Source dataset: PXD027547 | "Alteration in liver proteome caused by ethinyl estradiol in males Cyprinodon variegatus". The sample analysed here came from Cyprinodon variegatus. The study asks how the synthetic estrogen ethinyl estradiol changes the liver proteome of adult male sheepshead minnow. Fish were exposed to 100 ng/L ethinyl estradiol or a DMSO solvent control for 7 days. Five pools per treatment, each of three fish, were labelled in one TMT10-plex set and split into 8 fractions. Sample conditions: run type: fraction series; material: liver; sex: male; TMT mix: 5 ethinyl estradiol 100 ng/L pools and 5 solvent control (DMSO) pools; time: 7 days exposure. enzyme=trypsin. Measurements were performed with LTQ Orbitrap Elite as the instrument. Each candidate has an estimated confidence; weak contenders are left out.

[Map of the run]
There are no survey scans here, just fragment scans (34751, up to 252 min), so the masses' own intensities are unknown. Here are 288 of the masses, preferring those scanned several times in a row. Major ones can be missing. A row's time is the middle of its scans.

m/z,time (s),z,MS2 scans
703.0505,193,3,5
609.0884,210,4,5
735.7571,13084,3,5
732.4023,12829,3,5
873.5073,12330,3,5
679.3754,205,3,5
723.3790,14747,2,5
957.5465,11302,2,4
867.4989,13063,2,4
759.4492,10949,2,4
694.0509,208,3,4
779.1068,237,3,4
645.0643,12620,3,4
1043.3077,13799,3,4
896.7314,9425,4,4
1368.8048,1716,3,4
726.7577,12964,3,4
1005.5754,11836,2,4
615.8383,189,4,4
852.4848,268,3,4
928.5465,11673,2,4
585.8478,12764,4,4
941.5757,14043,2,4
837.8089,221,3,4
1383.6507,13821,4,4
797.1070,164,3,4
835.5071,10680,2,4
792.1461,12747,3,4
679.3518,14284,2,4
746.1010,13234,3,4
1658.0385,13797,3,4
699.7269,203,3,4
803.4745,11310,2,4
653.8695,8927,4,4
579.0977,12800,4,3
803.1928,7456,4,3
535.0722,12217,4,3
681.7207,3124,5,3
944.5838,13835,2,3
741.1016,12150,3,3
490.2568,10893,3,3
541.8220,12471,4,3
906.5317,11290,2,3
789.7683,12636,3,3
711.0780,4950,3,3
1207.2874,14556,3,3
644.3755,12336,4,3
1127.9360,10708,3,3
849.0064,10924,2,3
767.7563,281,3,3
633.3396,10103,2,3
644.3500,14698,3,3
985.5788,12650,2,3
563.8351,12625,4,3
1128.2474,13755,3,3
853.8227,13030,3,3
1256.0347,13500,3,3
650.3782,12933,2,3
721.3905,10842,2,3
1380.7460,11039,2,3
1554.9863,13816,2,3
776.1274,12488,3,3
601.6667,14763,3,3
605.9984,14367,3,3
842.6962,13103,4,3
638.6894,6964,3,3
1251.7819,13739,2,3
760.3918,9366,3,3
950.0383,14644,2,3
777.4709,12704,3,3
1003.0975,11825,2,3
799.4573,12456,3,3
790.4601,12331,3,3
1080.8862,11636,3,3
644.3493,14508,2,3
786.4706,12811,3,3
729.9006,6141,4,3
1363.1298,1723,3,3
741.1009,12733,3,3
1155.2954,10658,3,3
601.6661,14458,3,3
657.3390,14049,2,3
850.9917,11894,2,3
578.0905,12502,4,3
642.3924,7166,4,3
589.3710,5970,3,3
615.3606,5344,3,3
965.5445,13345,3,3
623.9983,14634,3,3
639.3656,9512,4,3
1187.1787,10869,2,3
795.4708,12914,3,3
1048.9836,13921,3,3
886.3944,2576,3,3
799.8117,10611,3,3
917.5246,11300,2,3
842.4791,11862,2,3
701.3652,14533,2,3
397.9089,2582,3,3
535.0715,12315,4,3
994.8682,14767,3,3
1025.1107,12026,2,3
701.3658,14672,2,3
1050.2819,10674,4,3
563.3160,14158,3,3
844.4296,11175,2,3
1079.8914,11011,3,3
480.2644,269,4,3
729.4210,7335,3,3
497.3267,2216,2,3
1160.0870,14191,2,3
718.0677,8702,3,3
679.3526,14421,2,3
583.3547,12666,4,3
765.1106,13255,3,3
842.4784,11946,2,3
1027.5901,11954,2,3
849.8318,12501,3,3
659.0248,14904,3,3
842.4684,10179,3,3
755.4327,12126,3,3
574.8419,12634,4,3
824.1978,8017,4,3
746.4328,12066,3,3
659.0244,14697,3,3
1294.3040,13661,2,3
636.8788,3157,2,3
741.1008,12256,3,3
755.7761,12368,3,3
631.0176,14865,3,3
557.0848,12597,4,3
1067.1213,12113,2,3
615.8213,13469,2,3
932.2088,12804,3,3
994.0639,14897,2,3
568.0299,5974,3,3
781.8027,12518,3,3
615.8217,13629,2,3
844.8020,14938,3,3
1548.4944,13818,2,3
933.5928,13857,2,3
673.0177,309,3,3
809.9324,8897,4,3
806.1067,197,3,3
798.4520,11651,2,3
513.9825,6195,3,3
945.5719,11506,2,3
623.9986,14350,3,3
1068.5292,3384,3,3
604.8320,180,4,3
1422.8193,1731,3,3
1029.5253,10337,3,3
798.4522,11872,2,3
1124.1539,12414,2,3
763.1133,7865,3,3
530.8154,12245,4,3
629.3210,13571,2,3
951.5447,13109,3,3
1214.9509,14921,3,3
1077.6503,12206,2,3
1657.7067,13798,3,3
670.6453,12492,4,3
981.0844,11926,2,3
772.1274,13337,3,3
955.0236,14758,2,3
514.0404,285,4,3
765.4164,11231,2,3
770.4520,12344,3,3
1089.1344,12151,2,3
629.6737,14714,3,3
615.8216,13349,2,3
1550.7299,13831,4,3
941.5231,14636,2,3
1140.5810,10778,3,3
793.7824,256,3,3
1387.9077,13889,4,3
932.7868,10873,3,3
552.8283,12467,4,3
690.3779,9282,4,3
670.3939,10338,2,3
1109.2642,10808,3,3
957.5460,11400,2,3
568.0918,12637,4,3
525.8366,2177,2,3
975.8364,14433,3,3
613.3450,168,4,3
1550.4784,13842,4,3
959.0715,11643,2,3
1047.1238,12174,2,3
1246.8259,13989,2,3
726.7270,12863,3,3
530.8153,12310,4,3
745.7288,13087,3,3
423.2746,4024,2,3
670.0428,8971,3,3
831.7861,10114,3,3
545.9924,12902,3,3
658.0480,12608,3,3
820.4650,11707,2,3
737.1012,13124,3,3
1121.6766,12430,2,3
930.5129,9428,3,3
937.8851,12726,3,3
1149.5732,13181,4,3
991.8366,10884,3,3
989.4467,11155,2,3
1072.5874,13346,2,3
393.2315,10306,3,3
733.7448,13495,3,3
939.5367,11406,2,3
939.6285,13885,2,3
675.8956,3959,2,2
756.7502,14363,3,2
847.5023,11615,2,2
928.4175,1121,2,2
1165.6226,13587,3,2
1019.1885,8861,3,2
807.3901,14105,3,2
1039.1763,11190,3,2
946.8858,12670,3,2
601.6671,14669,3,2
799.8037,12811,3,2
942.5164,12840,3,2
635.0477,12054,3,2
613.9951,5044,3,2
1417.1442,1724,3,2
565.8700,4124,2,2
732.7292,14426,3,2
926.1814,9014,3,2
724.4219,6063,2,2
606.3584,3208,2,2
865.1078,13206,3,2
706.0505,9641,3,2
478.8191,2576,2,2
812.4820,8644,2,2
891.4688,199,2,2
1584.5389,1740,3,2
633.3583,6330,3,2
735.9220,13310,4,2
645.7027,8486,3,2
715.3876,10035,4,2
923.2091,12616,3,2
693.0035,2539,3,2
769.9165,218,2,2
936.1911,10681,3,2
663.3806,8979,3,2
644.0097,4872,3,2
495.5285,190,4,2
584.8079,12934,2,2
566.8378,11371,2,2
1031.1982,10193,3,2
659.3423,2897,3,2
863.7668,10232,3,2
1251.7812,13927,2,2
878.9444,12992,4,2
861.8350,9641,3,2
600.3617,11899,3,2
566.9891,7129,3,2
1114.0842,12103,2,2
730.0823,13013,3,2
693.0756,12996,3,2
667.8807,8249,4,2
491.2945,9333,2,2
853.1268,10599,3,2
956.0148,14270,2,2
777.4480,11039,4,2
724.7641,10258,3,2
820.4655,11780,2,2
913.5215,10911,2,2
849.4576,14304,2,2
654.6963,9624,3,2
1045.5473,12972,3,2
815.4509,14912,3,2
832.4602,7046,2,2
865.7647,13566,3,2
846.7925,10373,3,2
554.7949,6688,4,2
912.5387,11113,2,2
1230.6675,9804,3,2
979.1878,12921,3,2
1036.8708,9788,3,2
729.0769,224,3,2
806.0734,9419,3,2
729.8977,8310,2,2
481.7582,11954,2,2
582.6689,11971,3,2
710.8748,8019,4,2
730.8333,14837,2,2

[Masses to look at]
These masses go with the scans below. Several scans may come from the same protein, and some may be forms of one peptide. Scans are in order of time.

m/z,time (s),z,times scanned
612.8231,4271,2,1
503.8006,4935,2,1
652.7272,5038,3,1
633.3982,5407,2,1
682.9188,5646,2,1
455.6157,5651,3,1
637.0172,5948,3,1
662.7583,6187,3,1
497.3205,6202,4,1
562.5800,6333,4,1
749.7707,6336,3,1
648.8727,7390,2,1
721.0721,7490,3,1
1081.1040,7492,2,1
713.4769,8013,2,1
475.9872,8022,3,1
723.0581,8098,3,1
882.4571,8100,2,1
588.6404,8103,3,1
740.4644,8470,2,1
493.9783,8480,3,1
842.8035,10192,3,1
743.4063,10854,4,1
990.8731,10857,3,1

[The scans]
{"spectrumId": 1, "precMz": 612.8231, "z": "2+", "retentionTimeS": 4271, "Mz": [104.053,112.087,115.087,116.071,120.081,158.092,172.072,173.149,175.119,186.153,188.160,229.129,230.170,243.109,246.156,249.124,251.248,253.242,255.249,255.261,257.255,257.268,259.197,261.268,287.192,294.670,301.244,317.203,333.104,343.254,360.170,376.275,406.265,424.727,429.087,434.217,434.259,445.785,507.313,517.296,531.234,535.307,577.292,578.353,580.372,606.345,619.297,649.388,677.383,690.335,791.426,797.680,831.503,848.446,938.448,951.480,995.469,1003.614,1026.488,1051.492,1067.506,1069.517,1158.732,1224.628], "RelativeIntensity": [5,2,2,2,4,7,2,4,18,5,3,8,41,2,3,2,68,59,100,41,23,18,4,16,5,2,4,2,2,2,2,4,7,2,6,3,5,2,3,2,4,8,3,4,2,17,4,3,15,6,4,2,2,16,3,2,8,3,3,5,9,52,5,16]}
Candidate sequences:
1. [TMT6plex]-GFTAANGMAR (secure, 99%)
Source protein: Complement C3-like (A0A3Q2EAS2)
Annotation: 230.170 tag ion; 175.119 y1; 606.345 b4; 848.446 b7; 1224.628 prec; 677.383 b5; 535.307 b3; 229.129 y2-17; 406.265 a2; 158.092 y1-17; 690.335 y7; 287.192 b1; 434.259 b2; 104.053 imm M; 120.081 imm F; 619.297 y6; 791.426 b6; 578.353 a4; 259.197 a1; 531.234 y5-17; 649.388 a5; 246.156 y2; 507.313 a3; 938.448 y9; 434.217 y4; 112.087 imm R-17; 360.170 y3-17; 517.296 b3-18; 243.109 int. ANG

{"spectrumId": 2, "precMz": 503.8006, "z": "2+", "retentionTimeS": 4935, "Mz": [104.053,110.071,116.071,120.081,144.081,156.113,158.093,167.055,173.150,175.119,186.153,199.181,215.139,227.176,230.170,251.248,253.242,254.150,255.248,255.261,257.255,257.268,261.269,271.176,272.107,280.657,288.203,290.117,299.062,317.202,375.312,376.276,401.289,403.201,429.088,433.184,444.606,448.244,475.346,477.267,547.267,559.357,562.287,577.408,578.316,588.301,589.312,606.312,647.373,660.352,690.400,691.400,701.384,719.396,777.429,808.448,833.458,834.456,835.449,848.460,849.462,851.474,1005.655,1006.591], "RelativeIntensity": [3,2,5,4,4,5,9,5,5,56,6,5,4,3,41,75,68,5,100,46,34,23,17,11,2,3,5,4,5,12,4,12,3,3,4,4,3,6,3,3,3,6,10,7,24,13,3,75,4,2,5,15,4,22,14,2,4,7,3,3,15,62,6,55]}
Candidate sequences:
1. [TMT6plex]-SMGTLIR (favoured, 65%)
2. something unlisted (outside chance, 35%)
Source protein: Complement C3-like (A0A3Q2EAS2), if the peptide is right
Annotation: 606.312 b4; 175.119 y1; 1006.591 prec; 230.170 tag ion; 578.316 a4; 719.396 b5; 691.400 a5; 588.301 b4-18; 317.202 b1; 271.176 y2-17; 158.093 y1-17; 448.244 b2; 559.357 y5; 690.400 y6; 288.203 y2; 290.117 int. MGT; 701.384 b5-18; 104.053 imm M; 401.289 y3; 477.267 a3; 403.201 int. MGTL; 272.107 int. MGT-18

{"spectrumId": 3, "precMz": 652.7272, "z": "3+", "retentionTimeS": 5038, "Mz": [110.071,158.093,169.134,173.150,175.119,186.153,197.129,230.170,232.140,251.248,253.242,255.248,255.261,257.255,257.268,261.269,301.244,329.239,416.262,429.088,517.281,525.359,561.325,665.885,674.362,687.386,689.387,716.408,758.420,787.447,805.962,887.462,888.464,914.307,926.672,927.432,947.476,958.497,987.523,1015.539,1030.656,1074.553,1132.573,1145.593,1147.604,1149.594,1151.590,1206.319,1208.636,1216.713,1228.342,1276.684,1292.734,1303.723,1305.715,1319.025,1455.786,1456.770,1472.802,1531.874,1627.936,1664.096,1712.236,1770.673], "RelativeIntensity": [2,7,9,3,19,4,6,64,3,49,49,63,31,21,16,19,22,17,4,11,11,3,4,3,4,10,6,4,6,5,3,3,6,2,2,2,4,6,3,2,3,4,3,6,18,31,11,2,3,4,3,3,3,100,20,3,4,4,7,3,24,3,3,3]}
Candidate sequences:
1. [TMT6plex]-VPVTNGEGQVTLK[TMT6plex]R (favoured, 80%)
2. something unlisted (outside chance, 20%)
Source protein: Complement C3-like (A0A3Q2EAS2), if the peptide is right
Annotation: 230.170 tag ion; 1627.936 y13; 301.244 a1; 175.119 y1; 329.239 b1; 158.093 y1-17; 716.408 y11^2+; 1216.713 y9; 1030.656 y7; 525.359 b3; 665.885 y10^2+; 805.962 y13-17^2+

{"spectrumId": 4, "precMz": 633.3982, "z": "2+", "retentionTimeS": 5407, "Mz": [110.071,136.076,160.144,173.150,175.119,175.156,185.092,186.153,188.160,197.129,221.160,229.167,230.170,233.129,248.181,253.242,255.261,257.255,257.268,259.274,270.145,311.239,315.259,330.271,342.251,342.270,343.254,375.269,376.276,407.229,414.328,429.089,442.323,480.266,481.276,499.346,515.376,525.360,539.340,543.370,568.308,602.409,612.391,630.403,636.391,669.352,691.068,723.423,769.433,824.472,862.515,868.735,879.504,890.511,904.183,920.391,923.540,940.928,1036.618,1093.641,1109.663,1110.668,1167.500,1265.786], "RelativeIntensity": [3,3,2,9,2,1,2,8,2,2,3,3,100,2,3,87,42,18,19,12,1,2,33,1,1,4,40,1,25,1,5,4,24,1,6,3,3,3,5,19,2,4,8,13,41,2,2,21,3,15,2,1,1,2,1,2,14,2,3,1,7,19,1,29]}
Candidate sequences:
1. [TMT6plex]-IVTSPYK[TMT6plex] (secure, 99%)
Source protein: Complement C3-like (A0A3Q2EAS2)
Annotation: 230.170 tag ion; 636.391 y3; 343.254 b1; 315.259 a1; 1265.786 prec; 376.276 y1; 442.323 b2; 723.423 y4; 543.370 b3; 824.472 y5; 923.540 y6; 630.403 b4; 612.391 b4-18; 539.340 y2; 414.328 a2; 602.409 a4; 525.360 b3-18; 136.076 imm Y; 515.376 a3; 890.511 b6

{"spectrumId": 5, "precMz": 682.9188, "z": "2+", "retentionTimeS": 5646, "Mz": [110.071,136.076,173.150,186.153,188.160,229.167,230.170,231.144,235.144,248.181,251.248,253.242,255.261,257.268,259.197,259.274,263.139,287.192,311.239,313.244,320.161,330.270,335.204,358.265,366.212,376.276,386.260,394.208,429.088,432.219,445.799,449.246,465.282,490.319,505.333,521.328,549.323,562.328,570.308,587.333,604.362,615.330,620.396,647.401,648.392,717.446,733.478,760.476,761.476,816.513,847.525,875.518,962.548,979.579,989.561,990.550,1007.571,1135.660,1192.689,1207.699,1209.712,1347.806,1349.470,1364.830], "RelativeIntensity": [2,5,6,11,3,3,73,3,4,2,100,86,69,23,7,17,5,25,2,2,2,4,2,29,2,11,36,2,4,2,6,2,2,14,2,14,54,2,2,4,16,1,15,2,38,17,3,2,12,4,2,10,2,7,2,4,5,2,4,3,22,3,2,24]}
Candidate sequences:
1. [TMT6plex]-GVYVLNNK[TMT6plex] (secure, 99%)
Source protein: Complement C3-like (A0A3Q2EAS2)
Annotation: 230.170 tag ion; 549.323 b3; 648.392 b4; 386.260 b2; 358.265 a2; 287.192 b1; 1364.830 prec; 717.446 y4; 604.362 y3; 620.396 a4; 490.319 y2; 521.328 a3; 761.476 b5; 376.276 y1; 875.518 b6; 979.579 y6; 259.197 a1; 136.076 imm Y; 816.513 y5; 587.333 y3-17; 733.478 a5; 989.561 b7; 847.525 a6; 962.548 y6-17

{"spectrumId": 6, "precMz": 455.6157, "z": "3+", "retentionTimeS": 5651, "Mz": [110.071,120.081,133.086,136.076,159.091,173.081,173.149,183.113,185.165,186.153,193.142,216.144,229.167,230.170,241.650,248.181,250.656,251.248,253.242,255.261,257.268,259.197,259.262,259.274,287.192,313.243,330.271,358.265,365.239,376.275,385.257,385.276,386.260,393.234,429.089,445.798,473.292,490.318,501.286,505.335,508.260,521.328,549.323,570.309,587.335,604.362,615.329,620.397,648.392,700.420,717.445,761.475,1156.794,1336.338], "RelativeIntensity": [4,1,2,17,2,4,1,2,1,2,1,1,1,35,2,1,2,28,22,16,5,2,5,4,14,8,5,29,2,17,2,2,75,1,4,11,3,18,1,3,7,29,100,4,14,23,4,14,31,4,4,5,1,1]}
Same neutral mass as scan 5, in a different charge state and at about the same time. Recurring here: scan 5's b2, b3, b4, b5, y1, y2, y3 and y4.
Candidate sequences:
1. [TMT6plex]-GVYVLNNK[TMT6plex] (secure, 99%)
Source protein: Complement C3-like (A0A3Q2EAS2)
Annotation: 549.323 b3; 386.260 b2; 230.170 tag ion; 648.392 b4; 521.328 a3; 358.265 a2; 604.362 y3; 490.318 y2; 376.275 y1; 136.076 imm Y; 287.192 b1; 587.335 y3-17; 620.397 a4; 761.475 b5; 700.420 y4-17; 717.445 y4; 473.292 y2-17; 259.197 a1

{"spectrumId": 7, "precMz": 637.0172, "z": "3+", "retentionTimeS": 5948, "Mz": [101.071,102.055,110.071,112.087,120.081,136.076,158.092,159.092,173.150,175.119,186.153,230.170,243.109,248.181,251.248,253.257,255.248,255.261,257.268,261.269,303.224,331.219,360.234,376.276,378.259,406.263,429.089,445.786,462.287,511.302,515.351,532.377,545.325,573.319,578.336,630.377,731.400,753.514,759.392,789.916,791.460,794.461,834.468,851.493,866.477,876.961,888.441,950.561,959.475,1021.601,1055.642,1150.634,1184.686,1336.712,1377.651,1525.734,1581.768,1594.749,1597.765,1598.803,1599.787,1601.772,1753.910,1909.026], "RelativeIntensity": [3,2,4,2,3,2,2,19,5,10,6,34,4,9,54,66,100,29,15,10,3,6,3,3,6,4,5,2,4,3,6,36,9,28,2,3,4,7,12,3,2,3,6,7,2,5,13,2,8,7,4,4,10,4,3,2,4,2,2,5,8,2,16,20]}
Candidate sequences:
1. [TMT6plex]-TNQWEAVGFDK[TMT6plex]R (secure, 99%)
Source protein: Complement C3-like (A0A3Q2EAS2)
Annotation: 532.377 y2; 230.170 tag ion; 573.319 b3; 1909.026 prec; 159.092 imm W; 888.441 b5; 759.392 b4; 175.119 y1; 545.325 a3; 959.475 b6; 1021.601 y7; 851.493 y5; 515.351 y2-17; 331.219 b1; 834.468 y5-17; 1150.634 y8; 731.400 a4; 1336.712 y9; 101.071 imm Q; 120.081 imm F; 303.224 a1; 511.302 y7^2+; 1377.651 b10; 630.377 y3-17; 789.916 y11^2+; 794.461 y4; 950.561 y6; 102.055 imm E; 112.087 imm R-17; 158.092 y1-17

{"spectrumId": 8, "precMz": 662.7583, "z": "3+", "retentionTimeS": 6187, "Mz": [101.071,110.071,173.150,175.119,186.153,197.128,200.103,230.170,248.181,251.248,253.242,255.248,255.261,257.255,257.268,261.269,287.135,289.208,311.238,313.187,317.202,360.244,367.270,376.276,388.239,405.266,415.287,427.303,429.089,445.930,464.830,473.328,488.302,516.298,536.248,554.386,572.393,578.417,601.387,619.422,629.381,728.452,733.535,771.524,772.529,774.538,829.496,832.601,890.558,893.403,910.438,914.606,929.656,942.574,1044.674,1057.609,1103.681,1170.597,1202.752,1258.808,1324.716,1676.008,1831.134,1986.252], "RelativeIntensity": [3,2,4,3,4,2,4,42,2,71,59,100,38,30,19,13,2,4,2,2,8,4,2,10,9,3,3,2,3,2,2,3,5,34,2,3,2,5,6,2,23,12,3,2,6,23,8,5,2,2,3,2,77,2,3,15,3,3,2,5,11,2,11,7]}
Candidate sequences:
1. [TMT6plex]-SAQIVTLDPVK[TMT6plex]K[TMT6plex] (secure, 99%)
Source protein: Complement C3-like (A0A3Q2EAS2)
Annotation: 929.656 y4; 230.170 tag ion; 516.298 b3; 629.381 b4; 1057.609 b8; 728.452 b5; 376.276 y1; 388.239 b2; 317.202 b1; 829.496 b6; 1986.252 prec; 601.387 a4; 488.302 a3; 832.601 y3; 1258.808 y7; 289.208 a1; 360.244 a2; 733.535 y2; 1044.674 y5; 101.071 imm Q; 554.386 int. PVK[TMT6plex]; 367.270 y2^2+; 942.574 b7; 313.187 int. AQI

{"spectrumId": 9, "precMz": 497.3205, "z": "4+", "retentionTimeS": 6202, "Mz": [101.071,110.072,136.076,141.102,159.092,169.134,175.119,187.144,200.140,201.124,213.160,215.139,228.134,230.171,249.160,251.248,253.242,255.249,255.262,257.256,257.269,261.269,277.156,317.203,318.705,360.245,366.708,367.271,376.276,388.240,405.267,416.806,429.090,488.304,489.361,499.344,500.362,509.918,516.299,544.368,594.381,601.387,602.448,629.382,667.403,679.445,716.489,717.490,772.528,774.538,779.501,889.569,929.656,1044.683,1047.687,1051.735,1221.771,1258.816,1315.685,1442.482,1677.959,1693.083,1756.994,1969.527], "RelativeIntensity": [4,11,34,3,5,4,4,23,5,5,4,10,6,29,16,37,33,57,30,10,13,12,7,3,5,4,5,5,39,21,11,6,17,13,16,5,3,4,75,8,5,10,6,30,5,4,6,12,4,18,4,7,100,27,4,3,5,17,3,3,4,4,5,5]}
The same neutral mass as scan 8, in a different charge state and at about the same time. The peaks in common include that scan's b2, b3, b4, y1, y2^2+, y4, y5 and y7.
Candidate sequences:
1. [TMT6plex]-SAQIVTLDPVK[TMT6plex]K[TMT6plex] (secure, 99%)
Source protein: Complement C3-like (A0A3Q2EAS2)
Annotation: 929.656 y4; 516.299 b3; 376.276 y1; 629.382 b4; 230.171 tag ion; 1044.683 y5; 388.240 b2; 1258.816 y7; 488.304 a3; 601.387 a4; 416.806 y3^2+; 367.271 y2^2+; 360.245 a2; 679.445 y8^2+; 101.071 imm Q; 317.203 b1

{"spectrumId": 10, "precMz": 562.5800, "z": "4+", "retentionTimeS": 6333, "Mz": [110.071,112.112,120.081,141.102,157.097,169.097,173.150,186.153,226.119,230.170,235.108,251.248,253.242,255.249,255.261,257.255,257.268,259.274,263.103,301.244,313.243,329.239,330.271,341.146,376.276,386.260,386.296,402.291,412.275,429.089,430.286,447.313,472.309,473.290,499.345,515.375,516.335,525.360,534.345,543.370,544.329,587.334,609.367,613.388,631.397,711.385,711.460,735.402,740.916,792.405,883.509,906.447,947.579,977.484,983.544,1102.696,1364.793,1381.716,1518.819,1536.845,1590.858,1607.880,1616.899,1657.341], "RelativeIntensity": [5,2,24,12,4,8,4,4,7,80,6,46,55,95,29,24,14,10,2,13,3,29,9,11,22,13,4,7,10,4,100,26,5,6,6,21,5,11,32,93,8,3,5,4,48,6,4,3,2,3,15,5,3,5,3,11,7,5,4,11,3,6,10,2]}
Candidate sequences:
1. [TMT6plex]-VTIPAGDFDK[TMT6plex]NPSAK[TMT6plex] (secure, 99%)
Source protein: Complement C3-like (A0A3Q2EAS2)
Annotation: 430.286 b2; 543.370 b3; 230.170 tag ion; 631.397 y4; 534.345 y3; 329.239 b1; 447.313 y2; 120.081 imm F; 376.276 y1; 515.375 a3; 883.509 b7; 301.244 a1; 141.102 int. PA-28; 341.146 int. PAGD; 1536.845 y10; 525.360 b3-18; 1102.696 y6; 1616.899 b11; 412.275 b2-18; 169.097 int. PA; 402.291 a2; 1364.793 y8; 226.119 int. PAG; 1607.880 y11; 473.290 int. DK[TMT6plex]; 235.108 int. DF-28; 609.367 y7^2+; 472.309 int. K[TMT6plex]N; 516.335 y3-18; 1518.819 y10-18; 613.388 y4-18; 711.460 b5; 1590.858 y11-17; 587.334 int. DK[TMT6plex]N; 263.103 int. DF

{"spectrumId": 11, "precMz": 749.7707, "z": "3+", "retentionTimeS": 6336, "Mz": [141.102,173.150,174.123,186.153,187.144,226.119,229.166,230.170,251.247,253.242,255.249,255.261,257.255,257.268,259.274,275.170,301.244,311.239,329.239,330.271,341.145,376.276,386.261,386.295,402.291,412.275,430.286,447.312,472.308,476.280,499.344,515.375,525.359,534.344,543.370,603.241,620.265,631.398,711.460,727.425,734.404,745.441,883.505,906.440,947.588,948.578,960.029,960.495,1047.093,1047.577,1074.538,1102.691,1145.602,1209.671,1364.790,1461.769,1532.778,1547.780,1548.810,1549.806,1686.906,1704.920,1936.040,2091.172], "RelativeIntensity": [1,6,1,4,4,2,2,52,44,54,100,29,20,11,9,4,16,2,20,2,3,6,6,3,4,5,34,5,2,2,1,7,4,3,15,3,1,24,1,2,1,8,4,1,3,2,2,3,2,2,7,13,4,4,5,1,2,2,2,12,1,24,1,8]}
The same neutral mass as scan 10, in a different charge state and at about the same time. Shared peaks include that scan's b5, b7, y1, y2, y3, y4, y6 and y8.
Candidate sequences:
1. [TMT6plex]-VTIPAGDFDK[TMT6plex]NPSAK[TMT6plex] (secure, 99%)
Source protein: Complement C3-like (A0A3Q2EAS2)
Annotation: 230.170 tag ion; 430.286 b2; 1704.920 y12; 631.398 y4; 329.239 b1; 301.244 a1; 543.370 b3; 1102.691 y6; 745.441 y5; 515.375 a3; 376.276 y1; 1364.790 y8; 412.275 b2-18; 447.312 y2; 402.291 a2; 1145.602 b9; 883.505 b7; 525.359 b3-18; 603.241 int. PAGDFD; 341.145 int. PAGD; 534.344 y3; 226.119 int. PAG; 960.029 y14^2+; 727.425 y5-18; 1686.906 y12-18; 734.404 int. FDK[TMT6plex]N; 711.460 b5

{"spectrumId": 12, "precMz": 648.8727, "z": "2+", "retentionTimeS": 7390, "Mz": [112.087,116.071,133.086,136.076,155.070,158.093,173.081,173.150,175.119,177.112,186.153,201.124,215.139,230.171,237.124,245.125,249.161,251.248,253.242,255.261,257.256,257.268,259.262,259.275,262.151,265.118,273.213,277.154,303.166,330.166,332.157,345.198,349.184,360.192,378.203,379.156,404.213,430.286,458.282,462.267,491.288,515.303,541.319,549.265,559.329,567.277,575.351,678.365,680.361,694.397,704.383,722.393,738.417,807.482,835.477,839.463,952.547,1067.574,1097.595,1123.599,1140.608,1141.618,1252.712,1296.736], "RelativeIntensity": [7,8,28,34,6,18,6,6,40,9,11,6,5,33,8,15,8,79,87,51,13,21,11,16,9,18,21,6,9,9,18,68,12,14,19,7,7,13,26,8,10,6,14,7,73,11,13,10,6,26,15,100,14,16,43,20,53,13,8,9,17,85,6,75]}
Candidate sequences:
1. [TMT6plex]-DITYLISSR (secure, 99%)
Source protein: Complement C3-like (A0A3Q2EAS2)
Annotation: 722.393 b4; 1296.736 prec; 559.329 b3; 345.198 b1; 952.547 y8; 835.477 b5; 175.119 y1; 136.076 imm Y; 230.171 tag ion; 458.282 b2; 694.397 a4; 839.463 y7; 378.203 int. ITY; 332.157 y3-17; 265.118 int. TY; 158.093 y1-17; 807.482 a5; 704.383 b4-18; 245.125 y2-17; 738.417 y6; 541.319 b3-18; 360.192 int. ITY-18; 430.286 a2; 575.351 y5; 349.184 y3; 491.288 int. ITYL; 262.151 y2; 249.161 int. YL-28; 237.124 int. TY-28; 462.267 y4; 112.087 imm R-17; 277.154 int. YL; 201.124 int. IS; 215.139 int. IT

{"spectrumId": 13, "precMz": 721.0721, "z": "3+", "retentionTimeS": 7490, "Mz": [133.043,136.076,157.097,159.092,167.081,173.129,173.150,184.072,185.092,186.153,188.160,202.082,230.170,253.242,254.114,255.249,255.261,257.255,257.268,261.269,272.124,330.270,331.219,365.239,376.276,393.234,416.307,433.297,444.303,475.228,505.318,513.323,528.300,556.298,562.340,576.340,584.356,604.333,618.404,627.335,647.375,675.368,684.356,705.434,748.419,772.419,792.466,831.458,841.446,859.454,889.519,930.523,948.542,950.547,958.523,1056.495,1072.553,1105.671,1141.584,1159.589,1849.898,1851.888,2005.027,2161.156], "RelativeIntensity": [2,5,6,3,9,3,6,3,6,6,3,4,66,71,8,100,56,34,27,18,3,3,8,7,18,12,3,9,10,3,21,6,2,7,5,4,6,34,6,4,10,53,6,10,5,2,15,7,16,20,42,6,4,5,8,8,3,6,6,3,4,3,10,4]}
Candidate sequences:
1. [TMT6plex]-TIC[Carbamidomethyl]APSVNSLPSSIEK[TMT6plex] (secure, 99%)
Source protein: Complement C3-like (A0A3Q2EAS2)
Annotation: 230.170 tag ion; 675.368 b4; 889.519 y6; 604.333 b3; 505.318 y2; 859.454 b6; 376.276 y1; 841.446 b6-18; 792.466 y5; 647.375 a4; 444.303 b2; 705.434 y4; 958.523 b7; 331.219 b1; 254.114 int. PSS-18; 831.458 a6; 618.404 y3; 930.523 a7; 1141.584 b9-18; 576.340 a3; 272.124 int. PSS; 416.307 a2; 1159.589 b9; 133.043 imm C(cam); 772.419 b5
Looks chimeric with: [TMT6plex]-YYAGWADK[TMT6plex]WEGK[TMT6plex] [z=3] - 433.297 y2; 556.298 b2; 562.340 y3; 627.335 b3; 684.356 b4; 748.419 y4; 1056.495 b7; 1105.671 y5

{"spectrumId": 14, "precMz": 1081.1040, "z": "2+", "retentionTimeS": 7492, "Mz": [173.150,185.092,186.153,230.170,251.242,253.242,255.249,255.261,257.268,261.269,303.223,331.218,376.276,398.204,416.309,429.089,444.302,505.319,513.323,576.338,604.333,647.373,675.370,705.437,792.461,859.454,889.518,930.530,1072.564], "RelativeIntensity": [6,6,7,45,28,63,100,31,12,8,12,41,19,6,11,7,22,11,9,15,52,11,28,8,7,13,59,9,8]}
The same neutral mass as scan 13, in a different charge state and at about the same time. Recurring here: that scan's b3, b4, b6, y1, y2, y4, y5 and y6.
Candidate sequences:
1. [TMT6plex]-TIC[Carbamidomethyl]APSVNSLPSSIEK[TMT6plex] (secure, 99%)
Source protein: Complement C3-like (A0A3Q2EAS2)
Annotation: 889.518 y6; 604.333 b3; 230.170 tag ion; 331.218 b1; 675.370 b4; 444.302 b2; 376.276 y1; 576.338 a3; 859.454 b6; 303.223 a1; 505.319 y2; 416.309 a2; 647.373 a4; 705.437 y4; 1072.564 b8; 792.461 y5; 398.204 int. PSVN; 185.092 int. PS

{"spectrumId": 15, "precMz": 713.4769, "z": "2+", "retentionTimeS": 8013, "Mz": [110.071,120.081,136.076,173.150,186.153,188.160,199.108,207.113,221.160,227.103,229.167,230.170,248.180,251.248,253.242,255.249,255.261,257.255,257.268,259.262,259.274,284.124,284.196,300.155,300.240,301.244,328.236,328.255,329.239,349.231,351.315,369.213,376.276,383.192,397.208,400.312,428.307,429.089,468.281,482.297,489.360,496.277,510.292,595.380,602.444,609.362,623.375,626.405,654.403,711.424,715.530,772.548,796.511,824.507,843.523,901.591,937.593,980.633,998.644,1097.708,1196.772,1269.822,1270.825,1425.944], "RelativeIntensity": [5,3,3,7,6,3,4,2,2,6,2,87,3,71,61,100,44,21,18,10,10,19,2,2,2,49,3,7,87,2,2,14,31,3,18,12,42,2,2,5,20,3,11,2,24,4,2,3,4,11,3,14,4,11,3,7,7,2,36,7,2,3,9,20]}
Candidate sequences:
1. [TMT6plex]-VVPEGILIK[TMT6plex] (secure, 99%)
Source protein: Complement C3-like (A0A3Q2EAS2)
Annotation: 230.170 tag ion; 329.239 b1; 301.244 a1; 428.307 b2; 998.644 y7; 376.276 y1; 602.444 y3; 1425.944 prec; 489.360 y2; 284.124 int. PEG; 397.208 int. PEGI; 772.548 y5; 400.312 a2; 510.292 int. PEGIL; 711.424 b5; 824.507 b6; 937.593 b7; 901.591 y6; 1097.708 y8; 796.511 a6; 654.403 b4; 626.405 a4; 715.530 y4; 383.192 int. VPEG; 980.633 y7-18; 300.155 int. EGI; 623.375 int. PEGILI; 284.196 int. GIL

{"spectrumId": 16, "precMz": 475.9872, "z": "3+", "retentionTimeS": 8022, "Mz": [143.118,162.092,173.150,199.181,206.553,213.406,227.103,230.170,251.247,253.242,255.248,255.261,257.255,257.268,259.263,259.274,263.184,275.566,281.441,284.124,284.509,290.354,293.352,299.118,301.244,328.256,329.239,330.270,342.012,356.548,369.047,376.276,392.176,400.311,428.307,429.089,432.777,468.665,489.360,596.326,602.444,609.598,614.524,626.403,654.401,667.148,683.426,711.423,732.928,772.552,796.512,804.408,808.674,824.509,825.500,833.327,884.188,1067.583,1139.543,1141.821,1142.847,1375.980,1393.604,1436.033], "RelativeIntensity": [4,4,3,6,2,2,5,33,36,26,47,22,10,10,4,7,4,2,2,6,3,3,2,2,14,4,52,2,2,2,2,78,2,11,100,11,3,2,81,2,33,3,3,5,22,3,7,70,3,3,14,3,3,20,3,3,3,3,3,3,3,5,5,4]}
The same neutral mass as scan 15, in a different charge state and at about the same time. Recurring here: that scan's b2, b4, b5, b6, y1, y2, y3 and y5.
Candidate sequences:
1. [TMT6plex]-VVPEGILIK[TMT6plex] (secure, 99%)
Source protein: Complement C3-like (A0A3Q2EAS2)
Annotation: 428.307 b2; 489.360 y2; 376.276 y1; 711.423 b5; 329.239 b1; 602.444 y3; 230.170 tag ion; 654.401 b4; 824.509 b6; 796.512 a6; 301.244 a1; 400.311 a2; 683.426 a5; 284.124 int. PEG; 227.103 int. PE; 626.403 a4; 772.552 y5

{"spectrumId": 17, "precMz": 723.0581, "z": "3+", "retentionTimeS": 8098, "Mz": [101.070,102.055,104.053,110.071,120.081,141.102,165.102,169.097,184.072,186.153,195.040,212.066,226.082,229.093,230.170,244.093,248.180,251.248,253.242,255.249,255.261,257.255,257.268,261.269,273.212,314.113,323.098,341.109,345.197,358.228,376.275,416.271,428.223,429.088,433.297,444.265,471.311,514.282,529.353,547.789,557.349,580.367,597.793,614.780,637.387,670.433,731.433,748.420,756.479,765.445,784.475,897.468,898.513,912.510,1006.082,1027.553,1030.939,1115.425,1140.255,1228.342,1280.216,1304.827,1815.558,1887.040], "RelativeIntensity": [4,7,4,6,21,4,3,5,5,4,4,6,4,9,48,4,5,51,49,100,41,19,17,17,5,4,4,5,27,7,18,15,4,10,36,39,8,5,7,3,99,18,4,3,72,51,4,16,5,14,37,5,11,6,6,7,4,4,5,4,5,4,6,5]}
Candidate sequences:
1. [TMT6plex]-DVLLNNENNFQGFGK[TMT6plex] (secure, 99%)
Source protein: Complement C3-like (A0A3Q2EAS2)
Annotation: 557.349 b3; 637.387 y4; 670.433 b4; 230.170 tag ion; 444.265 b2; 784.475 b5; 433.297 y2; 345.197 b1; 120.081 imm F; 376.275 y1; 580.367 y3; 748.420 y5-17; 416.271 a2; 765.445 y5; 898.513 b6; 229.093 int. NN; 102.055 imm E; 529.353 a3; 1027.553 b7; 912.510 y6; 756.479 a5; 101.070 imm Q; 226.082 int. NE-18; 244.093 int. NE

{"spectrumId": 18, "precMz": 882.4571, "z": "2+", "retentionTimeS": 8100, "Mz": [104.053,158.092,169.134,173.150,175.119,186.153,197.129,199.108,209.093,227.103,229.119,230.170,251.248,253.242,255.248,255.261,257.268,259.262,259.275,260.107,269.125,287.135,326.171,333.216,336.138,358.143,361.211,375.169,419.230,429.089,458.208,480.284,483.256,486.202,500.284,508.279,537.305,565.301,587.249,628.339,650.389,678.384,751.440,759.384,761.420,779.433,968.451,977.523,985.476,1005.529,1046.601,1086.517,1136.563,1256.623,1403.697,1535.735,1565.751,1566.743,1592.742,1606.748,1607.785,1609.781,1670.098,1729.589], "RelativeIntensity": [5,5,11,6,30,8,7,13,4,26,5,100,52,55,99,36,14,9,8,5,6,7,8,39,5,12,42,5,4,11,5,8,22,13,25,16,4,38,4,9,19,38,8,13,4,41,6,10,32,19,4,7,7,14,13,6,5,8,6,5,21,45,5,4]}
Candidate sequences:
1. [TMT6plex]-MFGLTPEMQPVER (secure, 99%)
Source protein: Complement C3-like (A0A3Q2EAS2)
Annotation: 230.170 tag ion; 361.211 b1; 779.433 b5; 333.216 a1; 565.301 b3; 678.384 b4; 985.476 y8; 175.119 y1; 500.284 y4; 483.256 y4-17; 650.389 a4; 1005.529 b7; 508.279 b2; 1256.623 y11; 1403.697 y12; 759.384 y6; 486.202 int. PEMQ; 358.143 int. PEM; 628.339 y5; 326.171 int. PVE; 480.284 a2; 751.440 a5; 1086.517 y9; 1136.563 b8; 287.135 y2-17; 968.451 y8-17; 104.053 imm M; 158.092 y1-17; 537.305 a3; 761.420 b5-18; 419.230 int. FGLT

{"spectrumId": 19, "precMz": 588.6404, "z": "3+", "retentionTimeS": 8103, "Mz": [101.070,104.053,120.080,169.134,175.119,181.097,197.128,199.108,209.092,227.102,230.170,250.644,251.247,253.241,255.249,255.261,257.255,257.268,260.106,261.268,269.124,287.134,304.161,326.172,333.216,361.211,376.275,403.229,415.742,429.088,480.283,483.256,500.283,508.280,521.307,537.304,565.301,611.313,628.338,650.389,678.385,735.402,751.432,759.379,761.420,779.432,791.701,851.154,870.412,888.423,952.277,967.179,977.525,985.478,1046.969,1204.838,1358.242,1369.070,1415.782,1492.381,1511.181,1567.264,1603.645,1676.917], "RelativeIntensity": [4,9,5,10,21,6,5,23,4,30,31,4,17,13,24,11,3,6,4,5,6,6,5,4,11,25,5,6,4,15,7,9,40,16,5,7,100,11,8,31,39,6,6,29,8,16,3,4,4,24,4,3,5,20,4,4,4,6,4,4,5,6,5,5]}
The same neutral mass as scan 18, in a different charge state and at about the same time. The peaks in common include scan 18's b3, b4, b5, y1, y4, y5, y6 and y8.
Candidate sequences:
1. [TMT6plex]-MFGLTPEMQPVER (secure, 99%)
Source protein: Complement C3-like (A0A3Q2EAS2)
Annotation: 565.301 b3; 500.283 y4; 678.385 b4; 230.170 tag ion; 650.389 a4; 227.102 int. PE; 759.379 y6; 361.211 b1; 888.423 y7; 199.108 int. TP; 175.119 y1; 985.478 y8; 508.280 b2; 779.432 b5; 611.313 y5-17; 333.216 a1; 169.134 int. PV-28; 483.256 y4-17; 104.053 imm M; 761.420 b5-18; 628.338 y5; 480.283 a2; 537.304 a3; 751.432 a5; 181.097 int. TP-18; 403.229 y3; 287.134 y2-17; 197.128 int. PV; 304.161 y2; 120.080 imm F; 260.106 int. MQ; 209.092 int. PE-18; 326.172 int. PVE; 101.070 imm Q; 250.644 y4^2+; 870.412 y7-18

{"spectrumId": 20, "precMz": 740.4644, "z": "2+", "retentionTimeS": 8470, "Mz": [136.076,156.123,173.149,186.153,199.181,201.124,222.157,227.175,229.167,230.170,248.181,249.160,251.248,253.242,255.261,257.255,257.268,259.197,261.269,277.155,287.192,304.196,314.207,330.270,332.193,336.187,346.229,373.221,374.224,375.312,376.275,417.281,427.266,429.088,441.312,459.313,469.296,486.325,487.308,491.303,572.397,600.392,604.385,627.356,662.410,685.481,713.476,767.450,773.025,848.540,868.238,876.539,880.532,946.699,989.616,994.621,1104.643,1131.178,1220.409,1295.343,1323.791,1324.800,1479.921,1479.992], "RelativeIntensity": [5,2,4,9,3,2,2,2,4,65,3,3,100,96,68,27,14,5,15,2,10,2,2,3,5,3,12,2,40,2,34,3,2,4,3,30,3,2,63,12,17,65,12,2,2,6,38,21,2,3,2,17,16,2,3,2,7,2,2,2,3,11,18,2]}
Candidate sequences:
1. [TMT6plex]-GSLIIYLDK[TMT6plex] (secure, 99%)
Source protein: Complement C3-like (A0A3Q2EAS2)
Annotation: 230.170 tag ion; 600.392 b4; 487.308 b3; 374.224 b2; 713.476 b5; 376.275 y1; 459.313 a3; 767.450 y4; 1479.921 prec; 876.539 b6; 572.397 a4; 880.532 y5; 346.229 a2; 491.303 y2; 604.385 y3; 287.192 b1; 1104.643 b8; 685.481 a5; 136.076 imm Y; 259.197 a1; 848.540 a6; 989.616 b7; 469.296 b3-18; 199.181 int. LI-28; 249.160 int. IY-28; 227.175 int. LI; 314.207 int. SLI; 201.124 int. SL; 277.155 int. IY

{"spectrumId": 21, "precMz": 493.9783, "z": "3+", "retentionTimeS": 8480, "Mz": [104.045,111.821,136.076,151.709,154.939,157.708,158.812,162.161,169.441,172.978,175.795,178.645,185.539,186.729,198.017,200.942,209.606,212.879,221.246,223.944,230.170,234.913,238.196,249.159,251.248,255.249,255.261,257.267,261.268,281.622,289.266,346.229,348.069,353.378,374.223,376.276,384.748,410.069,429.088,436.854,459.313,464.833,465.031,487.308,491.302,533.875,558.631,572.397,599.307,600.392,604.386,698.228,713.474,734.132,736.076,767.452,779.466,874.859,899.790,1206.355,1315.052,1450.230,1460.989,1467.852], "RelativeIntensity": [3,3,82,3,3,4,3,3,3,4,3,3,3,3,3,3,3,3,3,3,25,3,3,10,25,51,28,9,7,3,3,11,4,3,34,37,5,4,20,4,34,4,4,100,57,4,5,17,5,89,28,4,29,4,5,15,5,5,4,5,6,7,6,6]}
Same neutral mass as scan 20, in a different charge state and at about the same time. Shared peaks include that scan's b2, b3, b4, b5, y1, y2, y3 and y4.
Candidate sequences:
1. [TMT6plex]-GSLIIYLDK[TMT6plex] (secure, 99%)
Source protein: Complement C3-like (A0A3Q2EAS2)
Annotation: 487.308 b3; 600.392 b4; 136.076 imm Y; 491.302 y2; 376.276 y1; 459.313 a3; 374.223 b2; 713.474 b5; 604.386 y3; 230.170 tag ion; 572.397 a4; 767.452 y4; 346.229 a2

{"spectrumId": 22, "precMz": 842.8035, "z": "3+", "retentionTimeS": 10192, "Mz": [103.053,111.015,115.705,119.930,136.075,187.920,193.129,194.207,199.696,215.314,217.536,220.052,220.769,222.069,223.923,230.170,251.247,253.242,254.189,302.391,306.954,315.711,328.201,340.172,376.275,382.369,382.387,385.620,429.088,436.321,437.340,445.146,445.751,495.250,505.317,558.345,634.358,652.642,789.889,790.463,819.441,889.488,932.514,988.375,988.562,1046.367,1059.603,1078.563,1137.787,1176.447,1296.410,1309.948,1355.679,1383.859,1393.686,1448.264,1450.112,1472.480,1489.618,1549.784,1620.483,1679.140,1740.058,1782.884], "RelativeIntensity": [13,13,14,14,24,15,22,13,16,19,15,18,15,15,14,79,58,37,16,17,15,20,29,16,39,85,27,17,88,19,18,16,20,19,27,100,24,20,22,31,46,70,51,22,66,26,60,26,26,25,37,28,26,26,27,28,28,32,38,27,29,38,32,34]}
Candidate sequences:
1. [TMT6plex]-LTNPYAVAITSYALANEEK[TMT6plex] (secure, 99%)
Source protein: Complement C3-like (A0A3Q2EAS2)
Annotation: 558.345 b3; 230.170 tag ion; 889.488 b6; 988.562 b7; 1059.603 b8; 932.514 y6; 819.441 y5; 376.275 y1; 505.317 y2; 136.075 imm Y; 634.358 y3

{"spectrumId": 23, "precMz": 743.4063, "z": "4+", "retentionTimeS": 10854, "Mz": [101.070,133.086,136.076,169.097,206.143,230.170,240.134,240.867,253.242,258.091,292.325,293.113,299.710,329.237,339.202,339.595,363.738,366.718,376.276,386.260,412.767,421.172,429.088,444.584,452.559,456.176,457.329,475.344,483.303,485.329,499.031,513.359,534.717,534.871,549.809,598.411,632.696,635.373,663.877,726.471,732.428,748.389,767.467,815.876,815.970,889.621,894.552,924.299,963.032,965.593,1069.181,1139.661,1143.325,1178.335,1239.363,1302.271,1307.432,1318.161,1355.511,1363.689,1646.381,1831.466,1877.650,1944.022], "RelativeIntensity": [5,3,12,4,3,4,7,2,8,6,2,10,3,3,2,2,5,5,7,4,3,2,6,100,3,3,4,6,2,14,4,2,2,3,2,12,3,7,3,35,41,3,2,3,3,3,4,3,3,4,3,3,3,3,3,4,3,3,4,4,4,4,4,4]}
Candidate sequences:
1. [TMT6plex]-VGVLQPAAVSVYEYYEQIPC[Carbamidomethyl]VK[TMT6plex] (secure, 99%)
Source protein: Complement C3-like (A0A3Q2EAS2)
Annotation: 732.428 y4; 726.471 b5; 485.329 b3; 598.411 b4; 136.076 imm Y; 635.373 y3; 240.134 int. PAA; 376.276 y1; 475.344 y2; 366.718 y4^2+; 101.070 imm Q; 965.593 b8; 457.329 a3; 230.170 tag ion; 386.260 b2; 894.552 b7; 456.176 int. YEY; 329.237 b1; 339.202 int. LQP; 421.172 int. YEQ

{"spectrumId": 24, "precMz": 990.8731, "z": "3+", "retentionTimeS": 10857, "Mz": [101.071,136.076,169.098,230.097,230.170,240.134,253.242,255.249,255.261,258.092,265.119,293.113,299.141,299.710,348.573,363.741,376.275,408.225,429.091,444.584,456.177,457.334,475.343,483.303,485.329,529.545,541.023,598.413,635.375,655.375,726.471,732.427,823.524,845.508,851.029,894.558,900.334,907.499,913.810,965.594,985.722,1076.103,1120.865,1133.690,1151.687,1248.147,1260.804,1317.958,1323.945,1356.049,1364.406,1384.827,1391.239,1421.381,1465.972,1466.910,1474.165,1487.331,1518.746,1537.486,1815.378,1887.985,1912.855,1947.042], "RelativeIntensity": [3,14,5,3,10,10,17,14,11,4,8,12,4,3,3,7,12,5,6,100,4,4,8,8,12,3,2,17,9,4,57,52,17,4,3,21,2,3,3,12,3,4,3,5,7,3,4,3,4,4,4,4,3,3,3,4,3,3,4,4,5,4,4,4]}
Same neutral mass as scan 23, in a different charge state and at about the same time. Recurring here: scan 23's b4, b5, b7, b8, y1, y2, y3 and y4.
Candidate sequences:
1. [TMT6plex]-VGVLQPAAVSVYEYYEQIPC[Carbamidomethyl]VK[TMT6plex] (secure, 99%)
Source protein: Complement C3-like (A0A3Q2EAS2)
Annotation: 726.471 b5; 732.427 y4; 894.558 b7; 823.524 b6; 598.413 b4; 136.076 imm Y; 376.275 y1; 293.113 int. YE; 485.329 b3; 965.594 b8; 230.170 tag ion; 240.134 int. PAA; 635.375 y3; 475.343 y2; 265.119 int. YE-28; 1151.687 b10; 169.098 int. PA; 1133.690 b10-18; 456.177 int. YEY; 258.092 int. PC[Carbamidomethyl]; 457.334 a3; 845.508 y5; 101.071 imm Q; 230.097 int. PC[Carbamidomethyl]-28

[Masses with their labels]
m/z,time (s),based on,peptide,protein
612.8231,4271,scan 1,[TMT6plex]-GFTAANGMAR,Complement C3-like (A0A3Q2EAS2)
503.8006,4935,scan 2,[TMT6plex]-SMGTLIR (uncertain),"Complement C3-like (A0A3Q2EAS2), if the peptide is right"
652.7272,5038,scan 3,[TMT6plex]-VPVTNGEGQVTLK[TMT6plex]R (uncertain),"Complement C3-like (A0A3Q2EAS2), if the peptide is right"
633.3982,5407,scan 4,[TMT6plex]-IVTSPYK[TMT6plex],Complement C3-like (A0A3Q2EAS2)
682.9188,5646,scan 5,[TMT6plex]-GVYVLNNK[TMT6plex],Complement C3-like (A0A3Q2EAS2)
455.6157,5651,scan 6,[TMT6plex]-GVYVLNNK[TMT6plex],Complement C3-like (A0A3Q2EAS2)
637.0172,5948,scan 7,[TMT6plex]-TNQWEAVGFDK[TMT6plex]R,Complement C3-like (A0A3Q2EAS2)
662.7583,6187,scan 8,[TMT6plex]-SAQIVTLDPVK[TMT6plex]K[TMT6plex],Complement C3-like (A0A3Q2EAS2)
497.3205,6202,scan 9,[TMT6plex]-SAQIVTLDPVK[TMT6plex]K[TMT6plex],Complement C3-like (A0A3Q2EAS2)
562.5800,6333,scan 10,[TMT6plex]-VTIPAGDFDK[TMT6plex]NPSAK[TMT6plex],Complement C3-like (A0A3Q2EAS2)
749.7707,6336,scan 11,[TMT6plex]-VTIPAGDFDK[TMT6plex]NPSAK[TMT6plex],Complement C3-like (A0A3Q2EAS2)
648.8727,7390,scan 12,[TMT6plex]-DITYLISSR,Complement C3-like (A0A3Q2EAS2)
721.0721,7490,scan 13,[TMT6plex]-TIC[Carbamidomethyl]APSVNSLPSSIEK[TMT6plex],Complement C3-like (A0A3Q2EAS2)
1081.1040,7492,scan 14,[TMT6plex]-TIC[Carbamidomethyl]APSVNSLPSSIEK[TMT6plex],Complement C3-like (A0A3Q2EAS2)
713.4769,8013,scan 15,[TMT6plex]-VVPEGILIK[TMT6plex],Complement C3-like (A0A3Q2EAS2)
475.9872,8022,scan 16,[TMT6plex]-VVPEGILIK[TMT6plex],Complement C3-like (A0A3Q2EAS2)
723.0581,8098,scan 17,[TMT6plex]-DVLLNNENNFQGFGK[TMT6plex],Complement C3-like (A0A3Q2EAS2)
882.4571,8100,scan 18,[TMT6plex]-MFGLTPEMQPVER,Complement C3-like (A0A3Q2EAS2)
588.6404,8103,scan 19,[TMT6plex]-MFGLTPEMQPVER,Complement C3-like (A0A3Q2EAS2)
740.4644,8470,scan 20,[TMT6plex]-GSLIIYLDK[TMT6plex],Complement C3-like (A0A3Q2EAS2)
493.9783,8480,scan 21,[TMT6plex]-GSLIIYLDK[TMT6plex],Complement C3-like (A0A3Q2EAS2)
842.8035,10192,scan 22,[TMT6plex]-LTNPYAVAITSYALANEEK[TMT6plex],Complement C3-like (A0A3Q2EAS2)
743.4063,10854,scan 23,[TMT6plex]-VGVLQPAAVSVYEYYEQIPC[Carbamidomethyl]VK[TMT6plex],Complement C3-like (A0A3Q2EAS2)
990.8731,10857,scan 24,[TMT6plex]-VGVLQPAAVSVYEYYEQIPC[Carbamidomethyl]VK[TMT6plex],Complement C3-like (A0A3Q2EAS2)

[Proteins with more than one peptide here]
- Scans 1, 4, 5, 6, 7, 8, 9, 10, 11, 12, 13, 14, 15, 16, 17, 18, 19, 20, 21, 22, 23 and 24: 14 peptides of Complement C3-like (A0A3Q2EAS2). These scans cover residues 76-105, 151-163, 353-359, 403-412, 487-495, 593-600, 923-943, 1022-1033, 1146-1161, 1173-1191, 1427-1435 and 1454-1475 of its 1653 residues. Scans 2 and 3 may belong here too.